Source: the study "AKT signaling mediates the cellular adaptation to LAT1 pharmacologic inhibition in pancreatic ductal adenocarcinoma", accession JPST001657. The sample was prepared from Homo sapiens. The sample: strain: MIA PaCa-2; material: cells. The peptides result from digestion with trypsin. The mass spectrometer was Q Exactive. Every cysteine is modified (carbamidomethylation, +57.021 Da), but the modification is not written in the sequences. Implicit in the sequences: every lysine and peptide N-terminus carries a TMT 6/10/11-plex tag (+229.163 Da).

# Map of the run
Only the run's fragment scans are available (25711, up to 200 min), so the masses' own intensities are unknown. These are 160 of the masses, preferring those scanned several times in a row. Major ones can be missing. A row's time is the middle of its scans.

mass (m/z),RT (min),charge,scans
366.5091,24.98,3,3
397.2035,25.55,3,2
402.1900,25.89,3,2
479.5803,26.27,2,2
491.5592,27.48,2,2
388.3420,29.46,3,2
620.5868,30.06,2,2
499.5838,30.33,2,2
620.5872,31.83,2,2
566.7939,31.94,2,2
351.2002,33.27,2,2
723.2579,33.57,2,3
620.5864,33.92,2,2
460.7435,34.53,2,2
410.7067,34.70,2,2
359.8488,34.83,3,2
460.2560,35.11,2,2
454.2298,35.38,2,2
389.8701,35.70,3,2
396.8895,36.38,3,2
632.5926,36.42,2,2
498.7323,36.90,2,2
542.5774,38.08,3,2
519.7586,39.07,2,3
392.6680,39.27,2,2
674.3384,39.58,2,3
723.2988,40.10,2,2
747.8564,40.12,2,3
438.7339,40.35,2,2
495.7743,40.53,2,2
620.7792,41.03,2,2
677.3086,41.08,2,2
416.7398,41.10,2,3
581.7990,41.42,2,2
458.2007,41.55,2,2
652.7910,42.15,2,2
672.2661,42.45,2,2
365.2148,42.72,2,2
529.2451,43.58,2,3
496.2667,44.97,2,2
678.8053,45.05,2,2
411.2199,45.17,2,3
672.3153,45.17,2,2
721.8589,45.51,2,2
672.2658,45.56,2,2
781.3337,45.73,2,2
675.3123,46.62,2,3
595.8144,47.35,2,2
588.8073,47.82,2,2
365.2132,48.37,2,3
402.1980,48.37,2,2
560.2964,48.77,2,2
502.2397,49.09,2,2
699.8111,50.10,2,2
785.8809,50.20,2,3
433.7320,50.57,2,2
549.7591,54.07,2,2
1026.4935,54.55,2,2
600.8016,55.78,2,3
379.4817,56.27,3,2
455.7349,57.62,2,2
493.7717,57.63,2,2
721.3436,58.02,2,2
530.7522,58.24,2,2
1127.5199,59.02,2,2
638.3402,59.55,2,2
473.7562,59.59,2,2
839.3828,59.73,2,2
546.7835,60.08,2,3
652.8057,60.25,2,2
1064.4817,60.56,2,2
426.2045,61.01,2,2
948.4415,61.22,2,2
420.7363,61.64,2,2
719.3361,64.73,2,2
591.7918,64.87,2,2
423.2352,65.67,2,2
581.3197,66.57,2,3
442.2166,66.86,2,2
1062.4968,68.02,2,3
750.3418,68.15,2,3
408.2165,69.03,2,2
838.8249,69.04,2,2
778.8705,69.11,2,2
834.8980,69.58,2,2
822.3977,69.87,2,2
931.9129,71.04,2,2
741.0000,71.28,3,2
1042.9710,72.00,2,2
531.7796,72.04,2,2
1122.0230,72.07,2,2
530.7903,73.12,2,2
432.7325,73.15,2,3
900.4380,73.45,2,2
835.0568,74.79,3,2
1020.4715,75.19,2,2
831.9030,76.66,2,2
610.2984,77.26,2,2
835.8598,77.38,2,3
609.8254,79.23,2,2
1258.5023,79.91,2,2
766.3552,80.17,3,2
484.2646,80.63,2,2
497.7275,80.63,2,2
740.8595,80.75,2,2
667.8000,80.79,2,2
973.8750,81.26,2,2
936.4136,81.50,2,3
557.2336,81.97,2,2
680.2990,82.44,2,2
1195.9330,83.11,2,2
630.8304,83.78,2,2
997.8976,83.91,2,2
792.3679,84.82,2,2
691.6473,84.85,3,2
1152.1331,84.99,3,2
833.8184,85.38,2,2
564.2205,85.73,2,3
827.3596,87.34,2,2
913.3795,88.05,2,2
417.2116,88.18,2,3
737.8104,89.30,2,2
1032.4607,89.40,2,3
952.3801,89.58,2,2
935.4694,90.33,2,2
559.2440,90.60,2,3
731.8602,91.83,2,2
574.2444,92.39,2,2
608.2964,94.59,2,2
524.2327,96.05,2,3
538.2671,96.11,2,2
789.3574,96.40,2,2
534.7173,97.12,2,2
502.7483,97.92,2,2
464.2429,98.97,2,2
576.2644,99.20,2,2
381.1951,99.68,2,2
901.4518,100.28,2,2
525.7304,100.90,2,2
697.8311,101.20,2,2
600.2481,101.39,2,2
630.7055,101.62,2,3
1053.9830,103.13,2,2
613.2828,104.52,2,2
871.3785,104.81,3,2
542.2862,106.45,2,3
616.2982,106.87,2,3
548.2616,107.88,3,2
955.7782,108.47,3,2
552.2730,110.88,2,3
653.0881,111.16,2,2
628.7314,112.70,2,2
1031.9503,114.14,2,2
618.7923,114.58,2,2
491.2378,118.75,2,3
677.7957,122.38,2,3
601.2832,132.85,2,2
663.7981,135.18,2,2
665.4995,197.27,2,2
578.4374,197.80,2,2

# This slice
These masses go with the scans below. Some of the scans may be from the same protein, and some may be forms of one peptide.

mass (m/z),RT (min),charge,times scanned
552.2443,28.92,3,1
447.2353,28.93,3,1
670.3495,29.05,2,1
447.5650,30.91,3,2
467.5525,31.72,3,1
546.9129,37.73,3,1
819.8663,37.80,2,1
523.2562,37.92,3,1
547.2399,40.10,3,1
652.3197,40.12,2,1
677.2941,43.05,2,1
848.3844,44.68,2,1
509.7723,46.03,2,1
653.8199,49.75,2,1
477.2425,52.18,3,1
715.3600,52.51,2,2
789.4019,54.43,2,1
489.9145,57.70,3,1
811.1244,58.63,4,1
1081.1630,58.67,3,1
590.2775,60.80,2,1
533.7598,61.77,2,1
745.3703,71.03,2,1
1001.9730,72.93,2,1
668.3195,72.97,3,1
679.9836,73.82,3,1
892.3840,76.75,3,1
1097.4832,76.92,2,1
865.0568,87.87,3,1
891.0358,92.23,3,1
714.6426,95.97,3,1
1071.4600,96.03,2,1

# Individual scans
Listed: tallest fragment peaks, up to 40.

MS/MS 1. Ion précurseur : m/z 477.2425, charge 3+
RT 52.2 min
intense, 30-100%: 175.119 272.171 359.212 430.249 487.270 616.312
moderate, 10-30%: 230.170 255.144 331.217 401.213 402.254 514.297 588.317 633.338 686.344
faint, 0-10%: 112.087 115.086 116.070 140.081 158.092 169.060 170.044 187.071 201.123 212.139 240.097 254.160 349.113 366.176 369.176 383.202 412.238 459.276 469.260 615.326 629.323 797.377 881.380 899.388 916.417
Peak assignments:
112.087 immonium R-NH3
158.092 y(1)-NH3
169.060 int(GE-H2O)
175.119 y(1)
187.071 int(GE)
230.170 tag ion
254.160 y(2)-H2O
255.144 y(2)-NH3
272.171 y(2)
331.217 a(1)
359.212 b(1)
383.202 y(3)-H2O
401.213 y(3)
402.254 a(2)
412.238 b(2)-H2O
430.249 b(2)
459.276 a(3)
469.260 b(3)-H2O
487.270 b(3)
514.297 y(4)
588.317 a(4)
616.312 b(4)
629.323 y(5)
686.344 y(6)
797.377 y(7)-NH3
899.388 b(7)-NH3
916.417 b(7)
Proposed peptide: EAGEQGDIEPR
Match confidence: confident, 99%

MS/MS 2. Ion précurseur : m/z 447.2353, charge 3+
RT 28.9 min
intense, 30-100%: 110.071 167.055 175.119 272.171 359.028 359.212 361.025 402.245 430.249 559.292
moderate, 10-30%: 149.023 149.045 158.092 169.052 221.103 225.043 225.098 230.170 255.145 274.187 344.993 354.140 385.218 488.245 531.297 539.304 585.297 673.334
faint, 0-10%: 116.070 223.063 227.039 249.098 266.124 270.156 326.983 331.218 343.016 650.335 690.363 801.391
Peak assignments:
110.071 immonium H
158.092 y(1)-NH3
175.119 y(1)
230.170 tag ion
266.124 int(QH)
270.156 y(4) 2+
274.187 y(2)
331.218 a(1)
359.212 b(1)
385.218 y(3)-NH3
402.245 y(3)
430.249 b(2)
531.297 a(3)
539.304 y(4)
559.292 b(3)
650.335 y(5)-NH3
673.334 b(4)
801.391 b(5)
Proposed peptide: EAENQHQVR
Match confidence: confident, 99%

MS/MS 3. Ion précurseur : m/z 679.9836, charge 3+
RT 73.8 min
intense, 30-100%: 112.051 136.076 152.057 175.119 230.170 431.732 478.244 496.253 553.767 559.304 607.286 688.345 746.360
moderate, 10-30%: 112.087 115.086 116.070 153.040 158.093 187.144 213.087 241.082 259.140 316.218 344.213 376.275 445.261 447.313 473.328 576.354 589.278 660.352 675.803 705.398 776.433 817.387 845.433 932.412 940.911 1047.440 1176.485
Peak assignments:
112.087 immonium R-NH3
158.093 y(1)-NH3
175.119 y(1)
230.170 tag ion
259.140 y(2)-NH3
316.218 a(1)
344.213 b(1)
431.732 y(7) 2+
445.261 b(2)
478.244 y(4)
496.253 y(8) 2+
553.767 y(9) 2+
559.304 b(3)
589.278 y(5)-H2O
607.286 y(5)
660.352 a(4)
675.803 y(11) 2+
688.345 b(4)
746.360 y(6)-NH3
817.387 b(5)
845.433 y(7)-NH3
932.412 b(6)
1047.440 b(7)
1176.485 b(8)
Proposed peptide: NTNEEDDEVREAMTR
Match confidence: confident, 99%

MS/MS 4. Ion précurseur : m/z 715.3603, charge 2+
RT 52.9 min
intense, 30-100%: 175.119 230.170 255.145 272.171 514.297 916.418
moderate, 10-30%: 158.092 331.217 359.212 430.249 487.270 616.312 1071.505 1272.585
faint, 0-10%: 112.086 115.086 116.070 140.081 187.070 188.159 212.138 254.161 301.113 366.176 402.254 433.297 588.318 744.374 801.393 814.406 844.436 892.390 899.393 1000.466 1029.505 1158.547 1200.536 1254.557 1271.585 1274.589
The same neutral mass as scan 1, at another charge. Shared peaks include scan 1's b(1), b(2), b(3), b(4), b(7), y(1), y(2) and y(4).
Peak assignments:
112.086 immonium R-NH3
158.092 y(1)-NH3
175.119 y(1)
187.070 int(GE)
230.170 tag ion
254.161 y(2)-H2O
255.145 y(2)-NH3
272.171 y(2)
301.113 int(QGD)
331.217 a(1)
359.212 b(1)
402.254 a(2)
430.249 b(2)
487.270 b(3)
514.297 y(4)
588.318 a(4)
616.312 b(4)
744.374 b(5)
801.393 b(6)
814.406 y(7)
899.393 b(7)-NH3
916.418 b(7)
1000.466 y(9)
1029.505 b(8)
1071.505 y(10)
1158.547 b(9)
Proposed peptide: EAGEQGDIEPR
Match confidence: confident, 99%

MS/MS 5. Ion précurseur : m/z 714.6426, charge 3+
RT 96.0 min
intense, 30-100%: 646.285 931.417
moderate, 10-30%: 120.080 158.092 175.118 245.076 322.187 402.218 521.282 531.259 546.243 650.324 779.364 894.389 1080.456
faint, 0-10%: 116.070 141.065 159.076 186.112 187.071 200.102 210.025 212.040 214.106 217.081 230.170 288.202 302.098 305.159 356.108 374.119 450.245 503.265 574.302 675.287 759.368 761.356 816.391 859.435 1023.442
Peak assignments:
120.080 immonium F
158.092 y(1)-NH3
159.076 int(GE-CO)
175.118 y(1)
187.071 int(GE)
200.102 int(AQ)
217.081 int(DE-CO)
230.170 tag ion
245.076 int(DE)
302.098 int(GED)
305.159 y(2)-NH3
322.187 y(2)
356.108 int(EDE-H2O)
374.119 int(EDE)
402.218 b(2)
450.245 y(3)
503.265 a(3)
521.282 y(4)
531.259 b(3)
646.285 b(4)
650.324 y(5)
759.368 b(5)
761.356 y(6)-H2O
779.364 y(6)
816.391 b(6)
894.389 y(7)
931.417 b(7)
1023.442 y(8)
1080.456 y(9)
Proposed peptide: GDEDLGDMGEDEEAQFR
Match confidence: confident, 99%

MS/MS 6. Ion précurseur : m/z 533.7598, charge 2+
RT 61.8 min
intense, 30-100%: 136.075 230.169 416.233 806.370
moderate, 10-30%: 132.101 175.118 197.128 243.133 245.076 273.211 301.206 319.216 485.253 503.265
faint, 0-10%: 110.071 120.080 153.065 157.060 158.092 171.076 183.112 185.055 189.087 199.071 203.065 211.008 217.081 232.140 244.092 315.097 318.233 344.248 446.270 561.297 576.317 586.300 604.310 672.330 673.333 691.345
Peak assignments:
132.101 y(1)
171.076 int(ST-H2O)
185.055 int(N(+0.98)S-H2O)
189.087 int(ST)
203.065 int(N(+0.98)S)
217.081 int(DE-CO)
230.169 tag ion
243.133 y(2)-H2O
245.076 int(DE)
273.211 a(1)
301.206 b(1)
416.233 b(2)
485.253 b(3)-H2O
503.265 b(3)
576.317 a(4)
586.300 b(4)-H2O
604.310 b(4)
673.333 b(5)-H2O
691.345 b(5)
806.370 b(6)
Proposed peptide: AN(+0.98)STSDEL
Match confidence: confident, 99%

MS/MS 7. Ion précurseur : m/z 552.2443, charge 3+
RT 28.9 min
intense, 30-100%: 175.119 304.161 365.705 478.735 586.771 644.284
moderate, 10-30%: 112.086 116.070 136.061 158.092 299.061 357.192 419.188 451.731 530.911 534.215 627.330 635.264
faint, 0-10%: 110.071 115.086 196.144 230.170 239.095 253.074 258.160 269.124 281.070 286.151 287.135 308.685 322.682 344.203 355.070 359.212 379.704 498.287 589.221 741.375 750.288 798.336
Peak assignments:
112.086 immonium R-NH3
158.092 y(1)-NH3
175.119 y(1)
230.170 tag ion
258.160 b(2) 2+
286.151 y(2)-H2O
287.135 y(2)-NH3
304.161 y(2)
322.682 b(3) 2+
359.212 b(1)
379.704 b(4) 2+
419.188 y(3)
498.287 b(2)-NH3
530.911 precursor-CH4SO 3+
534.215 y(4)
627.330 b(3)-NH3
635.264 y(5)
741.375 b(4)-NH3
750.288 y(6)
Proposed peptide: ERENM(+15.99)DTDDER
Match confidence: confident, 99%

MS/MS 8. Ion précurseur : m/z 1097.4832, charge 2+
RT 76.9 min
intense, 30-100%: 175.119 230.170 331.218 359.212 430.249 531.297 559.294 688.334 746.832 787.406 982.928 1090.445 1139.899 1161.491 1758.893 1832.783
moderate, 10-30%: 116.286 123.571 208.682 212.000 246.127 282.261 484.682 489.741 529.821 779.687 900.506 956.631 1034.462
Peak assignments:
175.119 y(1)
230.170 tag ion
331.218 a(1)
359.212 b(1)
430.249 b(2)
531.297 a(3)
559.294 b(3)
688.334 b(4)
787.406 b(5)
1161.491 y(11)
Proposed peptide: EAEEVMDAGCQESAGPER
Match confidence: fairly confident, 90%

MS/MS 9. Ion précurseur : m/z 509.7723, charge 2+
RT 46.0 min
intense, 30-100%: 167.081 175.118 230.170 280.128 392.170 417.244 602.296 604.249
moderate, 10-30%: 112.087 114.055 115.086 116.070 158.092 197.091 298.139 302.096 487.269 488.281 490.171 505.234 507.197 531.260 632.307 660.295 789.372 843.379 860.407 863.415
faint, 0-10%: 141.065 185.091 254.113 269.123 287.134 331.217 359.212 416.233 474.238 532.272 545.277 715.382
Peak assignments:
112.087 immonium R-NH3
158.092 y(1)-NH3
175.118 y(1)
230.170 tag ion
287.134 y(2)-NH3
302.096 int(GED)
417.244 y(3)
487.269 b(3)
532.272 y(4)
602.296 b(4)
715.382 b(5)
Proposed peptide: AGEDLER
Match confidence: fairly confident, 90%

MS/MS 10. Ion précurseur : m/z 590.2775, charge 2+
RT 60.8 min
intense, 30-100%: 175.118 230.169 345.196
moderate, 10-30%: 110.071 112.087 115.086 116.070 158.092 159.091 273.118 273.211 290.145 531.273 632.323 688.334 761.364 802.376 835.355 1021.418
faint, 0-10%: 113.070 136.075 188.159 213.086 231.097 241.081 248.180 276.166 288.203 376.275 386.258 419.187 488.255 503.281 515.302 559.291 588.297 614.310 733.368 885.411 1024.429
Peak assignments:
112.087 immonium R-NH3
158.092 y(1)-NH3
159.091 immonium W
175.118 y(1)
213.086 int(TE-H2O)
230.169 tag ion
231.097 int(TE)
273.118 y(2)-NH3
290.145 y(2)
345.196 b(1)
419.187 y(3)
503.281 a(2)
531.273 b(2)
614.310 b(3)-H2O
632.323 b(3)
733.368 a(4)
761.364 b(4)
835.355 y(6)
Proposed peptide: DWTEEDR
Match confidence: confident, 99%

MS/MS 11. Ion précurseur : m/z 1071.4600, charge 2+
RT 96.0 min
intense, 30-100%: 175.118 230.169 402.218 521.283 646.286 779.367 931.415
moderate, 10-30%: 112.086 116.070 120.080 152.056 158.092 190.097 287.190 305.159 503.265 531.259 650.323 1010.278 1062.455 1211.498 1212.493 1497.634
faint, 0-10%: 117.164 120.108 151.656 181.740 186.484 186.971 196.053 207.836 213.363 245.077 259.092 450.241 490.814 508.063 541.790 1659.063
The same neutral mass as scan 5, at another charge and at about the same time. Shared peaks include that scan's b(3), b(4), b(7), y(1), y(3), y(4), y(5) and y(6).
Peak assignments:
112.086 immonium R-NH3
120.080 immonium F
158.092 y(1)-NH3
175.118 y(1)
230.169 tag ion
245.077 int(DE)
259.092 int(EE)
287.190 b(1)
305.159 y(2)-NH3
402.218 b(2)
450.241 y(3)
503.265 a(3)
521.283 y(4)
531.259 b(3)
646.286 b(4)
650.323 y(5)
779.367 y(6)
931.415 b(7)
1062.455 b(8)
1211.498 y(10)
Proposed peptide: GDEDLGDMGEDEEAQFR
Match confidence: confident, 99%

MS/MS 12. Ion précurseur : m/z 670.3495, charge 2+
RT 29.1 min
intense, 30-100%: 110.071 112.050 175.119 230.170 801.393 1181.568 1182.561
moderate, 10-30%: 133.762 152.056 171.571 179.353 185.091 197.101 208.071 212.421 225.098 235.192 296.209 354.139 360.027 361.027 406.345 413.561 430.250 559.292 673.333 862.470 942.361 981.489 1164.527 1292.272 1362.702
The same neutral mass as scan 2, in a different charge state and at about the same time. Shared peaks include scan 2's b(2), b(3), b(4), b(5) and y(1).
Peak assignments:
110.071 immonium H
175.119 y(1)
230.170 tag ion
430.250 b(2)
559.292 b(3)
673.333 b(4)
801.393 b(5)
981.489 y(8)
Proposed peptide: EAENQHQVR
Match confidence: confident, 98%

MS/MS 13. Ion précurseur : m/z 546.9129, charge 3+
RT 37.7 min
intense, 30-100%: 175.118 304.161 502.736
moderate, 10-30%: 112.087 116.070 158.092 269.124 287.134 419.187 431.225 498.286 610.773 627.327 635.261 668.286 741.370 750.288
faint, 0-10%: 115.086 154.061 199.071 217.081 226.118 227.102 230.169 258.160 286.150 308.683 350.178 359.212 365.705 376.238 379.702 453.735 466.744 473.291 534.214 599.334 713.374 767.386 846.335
Relative to scan 7, the neutral mass is about 15.99 Da lighter. Recurring here: that scan's b(2) 2+, b(4) 2+, y(1), y(2), y(3), y(4), y(5) and y(6).
Peak assignments:
112.087 immonium R-NH3
158.092 y(1)-NH3
175.118 y(1)
199.071 int(DT-H2O)
217.081 int(DT)
230.169 tag ion
258.160 b(2) 2+
286.150 y(2)-H2O
287.134 y(2)-NH3
304.161 y(2)
359.212 b(1)
379.702 b(4) 2+
419.187 y(3)
498.286 b(2)-NH3
502.736 b(6) 2+
534.214 y(4)
610.773 b(8) 2+
627.327 b(3)-NH3
635.261 y(5)
668.286 b(9) 2+
741.370 b(4)-NH3
750.288 y(6)
Proposed peptide: ERENMDTDDER
Match confidence: confident, 99%

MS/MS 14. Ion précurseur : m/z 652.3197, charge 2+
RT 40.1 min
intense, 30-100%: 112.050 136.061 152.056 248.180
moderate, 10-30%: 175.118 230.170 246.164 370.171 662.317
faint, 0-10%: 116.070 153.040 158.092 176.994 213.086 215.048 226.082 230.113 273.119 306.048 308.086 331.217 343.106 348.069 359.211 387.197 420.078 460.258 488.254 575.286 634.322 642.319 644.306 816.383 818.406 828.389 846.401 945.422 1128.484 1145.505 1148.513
Peak assignments:
158.092 y(1)-NH3
175.118 y(1)
230.170 tag ion
273.119 y(2)-NH3
331.217 a(1)
359.211 b(1)
370.171 y(3)-NH3
387.197 y(3)
460.258 a(2)
488.254 b(2)
575.286 b(3)
634.322 a(4)
642.319 y(6)
644.306 b(4)-H2O
662.317 b(4)
816.383 y(8)
818.406 a(6)
828.389 b(6)-H2O
846.401 b(6)
945.422 y(9)
Proposed peptide: EESSPSAPDR
Match confidence: confident, 99%

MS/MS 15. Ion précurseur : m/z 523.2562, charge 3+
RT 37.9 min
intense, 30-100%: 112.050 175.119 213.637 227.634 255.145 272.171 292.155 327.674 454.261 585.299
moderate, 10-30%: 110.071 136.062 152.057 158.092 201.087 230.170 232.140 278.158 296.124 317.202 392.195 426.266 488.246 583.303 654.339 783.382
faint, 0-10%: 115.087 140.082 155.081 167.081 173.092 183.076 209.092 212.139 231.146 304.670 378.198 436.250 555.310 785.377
Peak assignments:
110.071 immonium H
158.092 y(1)-NH3
173.092 int(EA-CO)
175.119 y(1)
183.076 int(EA-H2O)
201.087 int(EA)
227.634 b(2) 2+
230.170 tag ion
255.145 y(2)-NH3
272.171 y(2)
292.155 b(3) 2+
317.202 b(1)
327.674 b(4) 2+
392.195 b(5) 2+
426.266 a(2)
436.250 b(2)-H2O
454.261 b(2)
488.246 y(4)
555.310 a(3)
583.303 b(3)
585.299 y(5)
654.339 b(4)
783.382 b(5)
785.377 y(7)
Proposed peptide: SHEAEAEPSEPR
Match confidence: confident, 99%

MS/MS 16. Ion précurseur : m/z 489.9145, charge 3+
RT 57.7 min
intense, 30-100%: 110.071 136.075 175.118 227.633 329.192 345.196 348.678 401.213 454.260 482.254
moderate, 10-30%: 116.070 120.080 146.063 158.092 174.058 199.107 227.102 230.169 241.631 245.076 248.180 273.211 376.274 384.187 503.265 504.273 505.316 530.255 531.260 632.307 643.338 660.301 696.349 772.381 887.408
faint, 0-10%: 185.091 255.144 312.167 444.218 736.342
Peak assignments:
110.071 immonium H
158.092 y(1)-NH3
175.118 y(1)
199.107 int(EP-CO)
227.102 int(EP)
230.169 tag ion
241.631 b(2) 2+
245.076 int(DE)
345.196 b(1)
348.678 b(4) 2+
384.187 y(3)-NH3
401.213 y(3)
454.260 a(2)
482.254 b(2)
530.255 y(4)
643.338 y(5)
696.349 b(4)
772.381 y(6)
887.408 y(7)
Proposed peptide: DHVDELEPER
Match confidence: confident, 99%

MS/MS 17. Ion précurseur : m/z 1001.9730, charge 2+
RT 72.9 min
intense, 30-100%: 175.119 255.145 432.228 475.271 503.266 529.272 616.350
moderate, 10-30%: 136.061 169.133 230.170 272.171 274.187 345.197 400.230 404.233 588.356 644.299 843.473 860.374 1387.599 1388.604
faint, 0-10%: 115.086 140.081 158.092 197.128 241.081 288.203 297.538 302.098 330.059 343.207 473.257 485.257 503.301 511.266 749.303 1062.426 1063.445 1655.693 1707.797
Peak assignments:
158.092 y(1)-NH3
169.133 int(PV-CO)
175.119 y(1)
197.128 int(PV)
230.170 tag ion
255.145 y(2)-NH3
272.171 y(2)
302.098 int(DEG)
343.207 y(3)
345.197 b(1)
400.230 y(4)
404.233 a(2)
432.228 b(2)
475.271 a(3)
485.257 b(3)-H2O
503.266 b(3)
511.266 y(5)-H2O
529.272 y(5)
588.356 a(4)
616.350 b(4)
644.299 y(6)
860.374 y(8)
1062.426 y(10)
1387.599 y(13)
1388.604 y(13) 13C
Proposed peptide: DSAIPVESDTDDEGAPR
Match confidence: confident, 99%

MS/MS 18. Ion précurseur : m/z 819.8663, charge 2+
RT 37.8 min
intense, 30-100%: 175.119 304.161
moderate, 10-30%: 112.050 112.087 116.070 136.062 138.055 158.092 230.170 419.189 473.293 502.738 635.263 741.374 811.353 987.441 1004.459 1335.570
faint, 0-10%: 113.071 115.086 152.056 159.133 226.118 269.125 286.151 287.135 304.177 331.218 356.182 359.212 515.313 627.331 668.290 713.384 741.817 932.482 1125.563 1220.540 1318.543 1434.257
The same neutral mass as scan 13, in a different charge state and at about the same time. The peaks in common include scan 13's b(1), b(6) 2+, b(9) 2+, y(1), y(2), y(3) and y(5).
Peak assignments:
112.087 immonium R-NH3
158.092 y(1)-NH3
175.119 y(1)
230.170 tag ion
286.151 y(2)-H2O
287.135 y(2)-NH3
304.161 y(2)
331.218 a(1)
359.212 b(1)
419.189 y(3)
502.738 b(6) 2+
515.313 b(2)
627.331 b(3)-NH3
635.263 y(5)
668.290 b(9) 2+
741.374 b(4)-NH3
811.353 precursor-NH3 2+
987.441 b(6)-NH3
1004.459 b(6)
1220.540 b(8)
1318.543 b(9)-NH3
1335.570 b(9)
Proposed peptide: ERENMDTDDER
Match confidence: confident, 99%

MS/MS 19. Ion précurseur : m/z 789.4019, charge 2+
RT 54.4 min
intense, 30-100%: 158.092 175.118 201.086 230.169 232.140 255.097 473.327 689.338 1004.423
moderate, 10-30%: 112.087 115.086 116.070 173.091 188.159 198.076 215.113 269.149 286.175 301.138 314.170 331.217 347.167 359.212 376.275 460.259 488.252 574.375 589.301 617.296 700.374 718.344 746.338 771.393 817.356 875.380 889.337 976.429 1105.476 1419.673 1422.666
Peak assignments:
230.169 tag ion
331.217 a(1)
359.212 b(1)
376.275 y(1)
460.259 a(2)
473.327 y(2)
488.252 b(2)
574.375 y(3)
589.301 a(3)
617.296 b(3)
718.344 a(4)
746.338 b(4)
875.380 b(5)
976.429 a(6)
1004.423 b(6)
1105.476 b(7)
Proposed peptide: EEEEEETPK
Match confidence: confident, 99%

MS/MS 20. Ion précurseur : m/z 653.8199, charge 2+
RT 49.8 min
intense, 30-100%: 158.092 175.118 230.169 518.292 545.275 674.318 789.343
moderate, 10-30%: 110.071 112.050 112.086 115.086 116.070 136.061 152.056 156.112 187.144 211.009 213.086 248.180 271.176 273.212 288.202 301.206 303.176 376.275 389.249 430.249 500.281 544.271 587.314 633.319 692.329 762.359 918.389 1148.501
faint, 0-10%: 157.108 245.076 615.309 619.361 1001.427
Peak assignments:
112.086 immonium R-NH3
157.108 y(1)-H2O
158.092 y(1)-NH3
175.118 y(1)
230.169 tag ion
245.076 int(ED)
271.176 y(2)-NH3
273.212 a(1)
288.202 y(2)
301.206 b(1)
389.249 y(3)
430.249 b(2)
500.281 y(4)-H2O
518.292 y(4)
545.275 b(3)
615.309 y(5)-H2O
633.319 y(5)
674.318 b(4)
762.359 y(6)
789.343 b(5)
918.389 b(6)
1001.427 b(7)-H2O
Proposed peptide: AEDEN(+0.98)ETLR
Match confidence: confident, 99%

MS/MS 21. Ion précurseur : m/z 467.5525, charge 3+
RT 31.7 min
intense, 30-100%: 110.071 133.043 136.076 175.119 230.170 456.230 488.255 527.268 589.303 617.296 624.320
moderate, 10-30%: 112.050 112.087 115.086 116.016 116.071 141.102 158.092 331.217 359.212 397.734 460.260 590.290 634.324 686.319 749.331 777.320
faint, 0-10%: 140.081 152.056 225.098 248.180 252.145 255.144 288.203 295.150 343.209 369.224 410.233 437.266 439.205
Peak assignments:
110.071 immonium H
112.087 immonium R-NH3
133.043 immonium C(cam)
158.092 y(1)-NH3
175.119 y(1)
225.098 int(SH)
230.170 tag ion
295.150 y(2)-NH3
331.217 a(1)
359.212 b(1)
439.205 y(4)-NH3
456.230 y(4)
460.260 a(2)
488.255 b(2)
527.268 y(5)
589.303 a(3)
617.296 b(3)
624.320 y(6)
749.331 a(4)
777.320 b(4)
Proposed peptide: EEECPAGSHR
Match confidence: confident, 99%

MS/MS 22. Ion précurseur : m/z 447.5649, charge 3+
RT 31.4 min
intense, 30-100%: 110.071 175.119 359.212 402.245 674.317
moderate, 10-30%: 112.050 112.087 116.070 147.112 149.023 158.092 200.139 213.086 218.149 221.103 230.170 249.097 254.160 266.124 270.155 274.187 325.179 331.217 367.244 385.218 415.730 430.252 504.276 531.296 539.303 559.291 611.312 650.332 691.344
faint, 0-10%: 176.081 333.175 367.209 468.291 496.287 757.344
Relative to scan 12, this peptide measures about 0.99 Da heavier. The peaks in common include scan 12's b(2), b(3) and y(1). Moved by the same mass: scan 12's b(4) to 674.317.
Peak assignments:
110.071 immonium H
112.087 immonium R-NH3
158.092 y(1)-NH3
175.119 y(1)
230.170 tag ion
266.124 int(QH)
270.155 y(4) 2+
274.187 y(2)
331.217 a(1)
359.212 b(1)
385.218 y(3)-NH3
402.245 y(3)
430.252 b(2)
531.296 a(3)
539.303 y(4)
559.291 b(3)
650.332 y(5)-NH3
674.317 b(4)
Proposed peptide: EAEN(+0.98)QHQVR
Match confidence: confident, 99%

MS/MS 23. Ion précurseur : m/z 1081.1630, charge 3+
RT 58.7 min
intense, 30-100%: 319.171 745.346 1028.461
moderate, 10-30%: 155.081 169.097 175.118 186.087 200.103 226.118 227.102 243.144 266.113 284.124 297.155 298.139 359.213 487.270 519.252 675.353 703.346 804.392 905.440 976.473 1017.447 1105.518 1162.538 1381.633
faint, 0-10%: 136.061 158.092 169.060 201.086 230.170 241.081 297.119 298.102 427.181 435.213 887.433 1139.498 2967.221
Peak assignments:
155.081 int(GP)
158.092 y(1)-NH3
169.097 int(PA)
175.118 y(1)
186.087 int(GQ)
200.103 int(QA)
201.086 int(AE)
226.118 int(QP)
227.102 int(EP)
230.170 tag ion
266.113 int(EGP-H2O)
284.124 int(EGP)
297.155 int(PAQ)
298.139 int(PEA)
319.171 y(3)
359.213 b(1)
427.181 int(EPEA)
487.270 b(2)
519.252 y(5)
675.353 a(4)
703.346 b(4)
745.346 y(7)
804.392 b(5)
887.433 b(6)-H2O
905.440 b(6)
976.473 b(7)
1028.461 y(10)
1105.518 b(8)
1139.498 y(11)-NH3
1162.538 b(9)
1381.633 y(14)
Proposed peptide: EQSETTAEGGQGQAQEGPAQPGEPEAEGSR
Match confidence: fairly confident, 90%

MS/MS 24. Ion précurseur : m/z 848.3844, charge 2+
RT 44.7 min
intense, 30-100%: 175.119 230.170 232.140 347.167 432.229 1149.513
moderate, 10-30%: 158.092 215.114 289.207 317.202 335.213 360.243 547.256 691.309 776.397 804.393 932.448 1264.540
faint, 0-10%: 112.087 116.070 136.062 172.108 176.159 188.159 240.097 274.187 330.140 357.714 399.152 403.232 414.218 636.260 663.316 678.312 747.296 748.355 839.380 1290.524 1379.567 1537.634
Peak assignments:
112.087 immonium R-NH3
158.092 y(1)-NH3
175.119 y(1)
215.114 y(2)-NH3
230.170 tag ion
232.140 y(2)
289.207 a(1)
317.202 b(1)
330.140 y(3)-NH3
347.167 y(3)
414.218 b(2)-H2O
432.229 b(2)
547.256 b(3)
636.260 y(6)
663.316 a(5)
691.309 b(5)
747.296 y(7)-NH3
776.397 a(6)
804.393 b(6)
839.380 precursor-H2O 2+
932.448 b(7)
1149.513 y(11)
1264.540 y(12)
1379.567 y(13)
Proposed peptide: SN(+0.98)DSGIQQSSDDGR
Match confidence: confident, 99%

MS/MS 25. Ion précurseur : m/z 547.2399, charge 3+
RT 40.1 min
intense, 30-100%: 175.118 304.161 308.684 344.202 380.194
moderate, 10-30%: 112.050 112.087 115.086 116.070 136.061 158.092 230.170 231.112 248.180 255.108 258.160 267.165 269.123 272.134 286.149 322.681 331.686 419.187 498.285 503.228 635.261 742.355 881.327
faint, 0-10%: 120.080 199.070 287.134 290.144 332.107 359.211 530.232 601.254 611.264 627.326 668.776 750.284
Compared with scan 18, the neutral mass is about 0.98 Da heavier. Shared peaks include scan 18's b(1), y(1), y(2), y(3) and y(5). Moved by the same mass, divided by the ion's charge: that scan's b(6) 2+ to 503.228, b(9) 2+ to 668.776.
Peak assignments:
112.087 immonium R-NH3
158.092 y(1)-NH3
175.118 y(1)
230.170 tag ion
258.160 b(2) 2+
286.149 y(2)-H2O
287.134 y(2)-NH3
304.161 y(2)
322.681 b(3) 2+
332.107 int(DTD)
359.211 b(1)
380.194 b(4) 2+
419.187 y(3)
498.285 b(2)-NH3
503.228 b(6) 2+
611.264 b(8) 2+
627.326 b(3)-NH3
635.261 y(5)
668.776 b(9) 2+
742.355 b(4)-NH3
750.284 y(6)
881.327 y(7)
Proposed peptide: EREN(+0.98)MDTDDER
Match confidence: confident, 99%

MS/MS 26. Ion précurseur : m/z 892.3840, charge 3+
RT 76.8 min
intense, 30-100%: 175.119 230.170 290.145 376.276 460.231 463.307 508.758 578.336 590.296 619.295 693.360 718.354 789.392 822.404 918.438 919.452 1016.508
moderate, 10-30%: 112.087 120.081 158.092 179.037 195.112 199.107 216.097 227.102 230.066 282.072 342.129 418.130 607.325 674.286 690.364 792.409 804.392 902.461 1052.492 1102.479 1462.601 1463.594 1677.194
Peak assignments:
195.112 int(PP)
199.107 int(PE-CO)
227.102 int(PE)
230.170 tag ion
342.129 int(PED)
376.276 y(1)
460.231 y(6) 2+
463.307 y(2)
508.758 y(7) 2+
578.336 y(3)
590.296 b(4)
690.364 a(5)
693.360 y(4)
718.354 b(5)
789.392 b(6)
804.392 y(5)-H2O
822.404 y(5)
918.438 b(7)
919.452 y(6)
1016.508 y(7)
1102.479 b(9)-H3PO4
1462.601 b(12)-H3PO4
1463.594 b(12)-H3PO4 13C
Proposed peptide: GSSEQAES(+79.97)DNMDVPPEDDSK
Match confidence: confident, 99%

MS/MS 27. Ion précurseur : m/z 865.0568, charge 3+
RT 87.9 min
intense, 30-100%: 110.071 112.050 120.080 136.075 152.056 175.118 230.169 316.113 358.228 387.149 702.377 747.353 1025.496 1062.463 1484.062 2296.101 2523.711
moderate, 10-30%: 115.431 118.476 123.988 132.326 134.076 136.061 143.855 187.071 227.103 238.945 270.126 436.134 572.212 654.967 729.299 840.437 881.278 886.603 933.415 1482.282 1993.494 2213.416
Peak assignments:
110.071 immonium H
120.080 immonium F
175.118 y(1)
230.169 tag ion
316.113 int(EEG)
358.228 b(1)
702.377 y(6)
747.353 b(4)
933.415 b(6)
1025.496 y(9)
1062.463 b(7)
Proposed peptide: QMEEEGEEFTEGEHPETLSR
Match confidence: fairly confident, 90%

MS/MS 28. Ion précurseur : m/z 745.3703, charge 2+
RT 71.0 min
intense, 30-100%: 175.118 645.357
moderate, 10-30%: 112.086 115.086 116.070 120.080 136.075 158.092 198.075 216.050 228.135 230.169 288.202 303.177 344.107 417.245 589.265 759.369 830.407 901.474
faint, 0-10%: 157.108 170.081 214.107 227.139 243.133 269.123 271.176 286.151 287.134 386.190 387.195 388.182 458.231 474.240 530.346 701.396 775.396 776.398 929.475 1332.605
Peak assignments:
112.086 immonium R-NH3
157.108 y(1)-H2O
158.092 y(1)-NH3
175.118 y(1)
228.135 int(GAV)
230.169 tag ion
286.151 y(2)-NH3
303.177 y(2)
474.240 b(2)
589.265 b(3)
759.369 b(5)
830.407 b(6)
901.474 y(8)
929.475 b(7)
Proposed peptide: EDDLGAVEEQR
Match confidence: confident, 99%

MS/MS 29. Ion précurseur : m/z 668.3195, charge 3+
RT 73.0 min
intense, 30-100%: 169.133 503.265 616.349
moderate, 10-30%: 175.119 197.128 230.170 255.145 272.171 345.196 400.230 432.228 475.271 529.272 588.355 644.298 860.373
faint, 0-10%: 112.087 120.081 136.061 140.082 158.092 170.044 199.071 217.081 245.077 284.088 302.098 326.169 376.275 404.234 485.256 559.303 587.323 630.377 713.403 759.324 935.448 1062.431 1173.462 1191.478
Same neutral mass as scan 17, in a different charge state and at about the same time. Recurring here: scan 17's b(4), y(1), y(2), y(4), y(5), y(6), y(8) and y(10).
Peak assignments:
112.087 immonium R-NH3
158.092 y(1)-NH3
169.133 int(PV-CO)
175.119 y(1)
197.128 int(PV)
199.071 int(ES-H2O)
217.081 int(ES)
230.170 tag ion
245.077 int(DE)
255.145 y(2)-NH3
272.171 y(2)
284.088 int(DEG-H2O)
302.098 int(DEG)
326.169 int(PVE)
345.196 b(1)
400.230 y(4)
404.234 a(2)
432.228 b(2)
475.271 a(3)
485.256 b(3)-H2O
503.265 b(3)
529.272 y(5)
588.355 a(4)
616.349 b(4)
644.298 y(6)
713.403 b(5)
759.324 y(7)
860.373 y(8)
1062.431 y(10)
1173.462 y(11)-H2O
1191.478 y(11)
Proposed peptide: DSAIPVESDTDDEGAPR
Match confidence: confident, 99%

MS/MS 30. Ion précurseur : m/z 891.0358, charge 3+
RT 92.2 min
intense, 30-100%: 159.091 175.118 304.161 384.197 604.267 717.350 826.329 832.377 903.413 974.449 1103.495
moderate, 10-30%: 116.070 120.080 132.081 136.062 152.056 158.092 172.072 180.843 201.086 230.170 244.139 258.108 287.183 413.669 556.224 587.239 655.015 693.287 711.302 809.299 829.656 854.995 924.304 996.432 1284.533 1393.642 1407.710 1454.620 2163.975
Peak assignments: -
Proposed peptide: none found

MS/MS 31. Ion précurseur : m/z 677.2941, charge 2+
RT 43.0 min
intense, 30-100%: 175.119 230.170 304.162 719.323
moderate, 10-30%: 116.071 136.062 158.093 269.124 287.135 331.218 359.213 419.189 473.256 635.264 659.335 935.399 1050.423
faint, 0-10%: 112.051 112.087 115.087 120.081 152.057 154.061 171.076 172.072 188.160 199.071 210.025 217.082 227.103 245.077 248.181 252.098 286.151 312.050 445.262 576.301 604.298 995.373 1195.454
Compared with scan 13, the neutral mass is about 285.14 Da lighter. Recurring here: scan 13's b(1), y(1), y(2), y(3) and y(5).
Peak assignments:
112.087 immonium R-NH3
158.093 y(1)-NH3
175.119 y(1)
199.071 int(DT-H2O)
217.082 int(DT)
230.170 tag ion
245.077 int(DE)
286.151 y(2)-H2O
287.135 y(2)-NH3
304.162 y(2)
331.218 a(1)
359.213 b(1)
419.189 y(3)
445.262 a(2)
473.256 b(2)
576.301 a(3)
604.298 b(3)
635.264 y(5)
719.323 b(4)
935.399 b(6)
995.373 y(8)
1050.423 b(7)
Proposed peptide: ENMDTDDER
Match confidence: confident, 99%

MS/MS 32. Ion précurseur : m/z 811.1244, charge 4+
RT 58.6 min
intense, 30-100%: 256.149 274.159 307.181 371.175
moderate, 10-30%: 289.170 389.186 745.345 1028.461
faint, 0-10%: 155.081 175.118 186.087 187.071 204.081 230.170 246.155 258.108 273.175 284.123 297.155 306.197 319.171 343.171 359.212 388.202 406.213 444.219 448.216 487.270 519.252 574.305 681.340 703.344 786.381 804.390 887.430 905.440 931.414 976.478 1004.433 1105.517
Same neutral mass as scan 23, at another charge and at about the same time. Recurring here: scan 23's b(6), b(7), b(8), y(1), y(3), y(5), y(7) and y(10).
Peak assignments:
175.118 y(1)
230.170 tag ion
258.108 int(AEG)
284.123 int(EGP)
297.155 int(PAQ)
319.171 y(3)
359.212 b(1)
448.216 y(4)
487.270 b(2)
519.252 y(5)
574.305 b(3)
703.344 b(4)
745.345 y(7)
786.381 b(5)-H2O
804.390 b(5)
887.430 b(6)-H2O
905.440 b(6)
931.414 y(9)
976.478 b(7)
1028.461 y(10)
1105.517 b(8)
Proposed peptide: EQSETTAEGGQGQAQEGPAQPGEPEAEGSR
Match confidence: confident, 99%

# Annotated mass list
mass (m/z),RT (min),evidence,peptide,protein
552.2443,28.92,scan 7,ERENM(+15.99)DTDDER,NMD3
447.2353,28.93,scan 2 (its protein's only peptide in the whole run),EAENQHQVR,SLC27A4 (rests on one peptide)
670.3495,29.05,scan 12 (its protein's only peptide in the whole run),EAENQHQVR,SLC27A4 (rests on one peptide)
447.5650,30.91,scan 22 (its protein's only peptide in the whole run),EAEN(+0.98)QHQVR,SLC27A4 (rests on one peptide)
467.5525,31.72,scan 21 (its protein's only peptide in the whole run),EEECPAGSHR,TNFRSF10D (rests on one peptide)
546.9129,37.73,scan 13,ERENMDTDDER,NMD3
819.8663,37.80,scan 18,ERENMDTDDER,NMD3
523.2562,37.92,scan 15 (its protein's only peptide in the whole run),SHEAEAEPSEPR,MANBAL (rests on one peptide)
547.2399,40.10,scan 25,EREN(+0.98)MDTDDER,NMD3
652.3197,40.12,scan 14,EESSPSAPDR,CRACR2A
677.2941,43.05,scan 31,ENMDTDDER,NMD3
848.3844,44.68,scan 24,SN(+0.98)DSGIQQSSDDGR,ACAP2
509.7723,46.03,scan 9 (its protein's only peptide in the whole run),AGEDLER,C19orf25 (rests on one peptide)
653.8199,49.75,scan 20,AEDEN(+0.98)ETLR,MTCL1
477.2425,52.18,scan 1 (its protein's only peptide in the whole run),EAGEQGDIEPR,G3BP1 (rests on one peptide)
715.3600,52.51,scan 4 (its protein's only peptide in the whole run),EAGEQGDIEPR,G3BP1 (rests on one peptide)
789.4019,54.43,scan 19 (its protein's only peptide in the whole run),EEEEEETPK,LIG1 (rests on one peptide)
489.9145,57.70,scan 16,DHVDELEPER,PCNT
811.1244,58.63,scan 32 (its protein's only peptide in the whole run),EQSETTAEGGQGQAQEGPAQPGEPEAEGSR,RIN1 (rests on one peptide)
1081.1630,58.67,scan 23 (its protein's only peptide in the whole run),EQSETTAEGGQGQAQEGPAQPGEPEAEGSR,RIN1 (rests on one peptide)
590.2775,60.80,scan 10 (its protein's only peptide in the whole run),DWTEEDR,MICALL1 (rests on one peptide)
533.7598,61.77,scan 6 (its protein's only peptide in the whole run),AN(+0.98)STSDEL,MINPP1 (rests on one peptide)
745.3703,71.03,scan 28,EDDLGAVEEQR,OSBPL11
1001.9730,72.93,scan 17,DSAIPVESDTDDEGAPR,NMD3
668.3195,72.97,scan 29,DSAIPVESDTDDEGAPR,NMD3
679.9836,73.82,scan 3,NTNEEDDEVREAMTR,MRE11
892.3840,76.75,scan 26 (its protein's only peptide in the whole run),GSSEQAES(+79.97)DNMDVPPEDDSK,ILF3 (rests on one peptide)
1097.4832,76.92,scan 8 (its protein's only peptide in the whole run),EAEEVMDAGCQESAGPER,POP1 (rests on one peptide)
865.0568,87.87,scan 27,QMEEEGEEFTEGEHPETLSR,MTCL1
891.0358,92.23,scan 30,not assigned,-
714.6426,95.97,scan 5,GDEDLGDMGEDEEAQFR,CRACR2A
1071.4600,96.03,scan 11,GDEDLGDMGEDEEAQFR,CRACR2A

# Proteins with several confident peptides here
- Scans 5, 11 and 14: 2 peptides of EF-hand calcium-binding domain-containing protein 4B (CRACR2A, Q9BSW2). These scans cover residues 145-161 and 535-544 of its 731 residues.
- Scans 7, 13, 17, 18, 25, 29 and 31: 3 peptides of 60S ribosomal export protein NMD3 (NMD3, Q96D46). These scans cover residues 427-437 and 461-477 of its 503 residues.
- Scans 20 and 27: 2 peptides of Microtubule cross-linking factor 1 (MTCL1, Q9Y4B5). These scans cover residues 449-457 and 1056-1075 of its 1905 residues.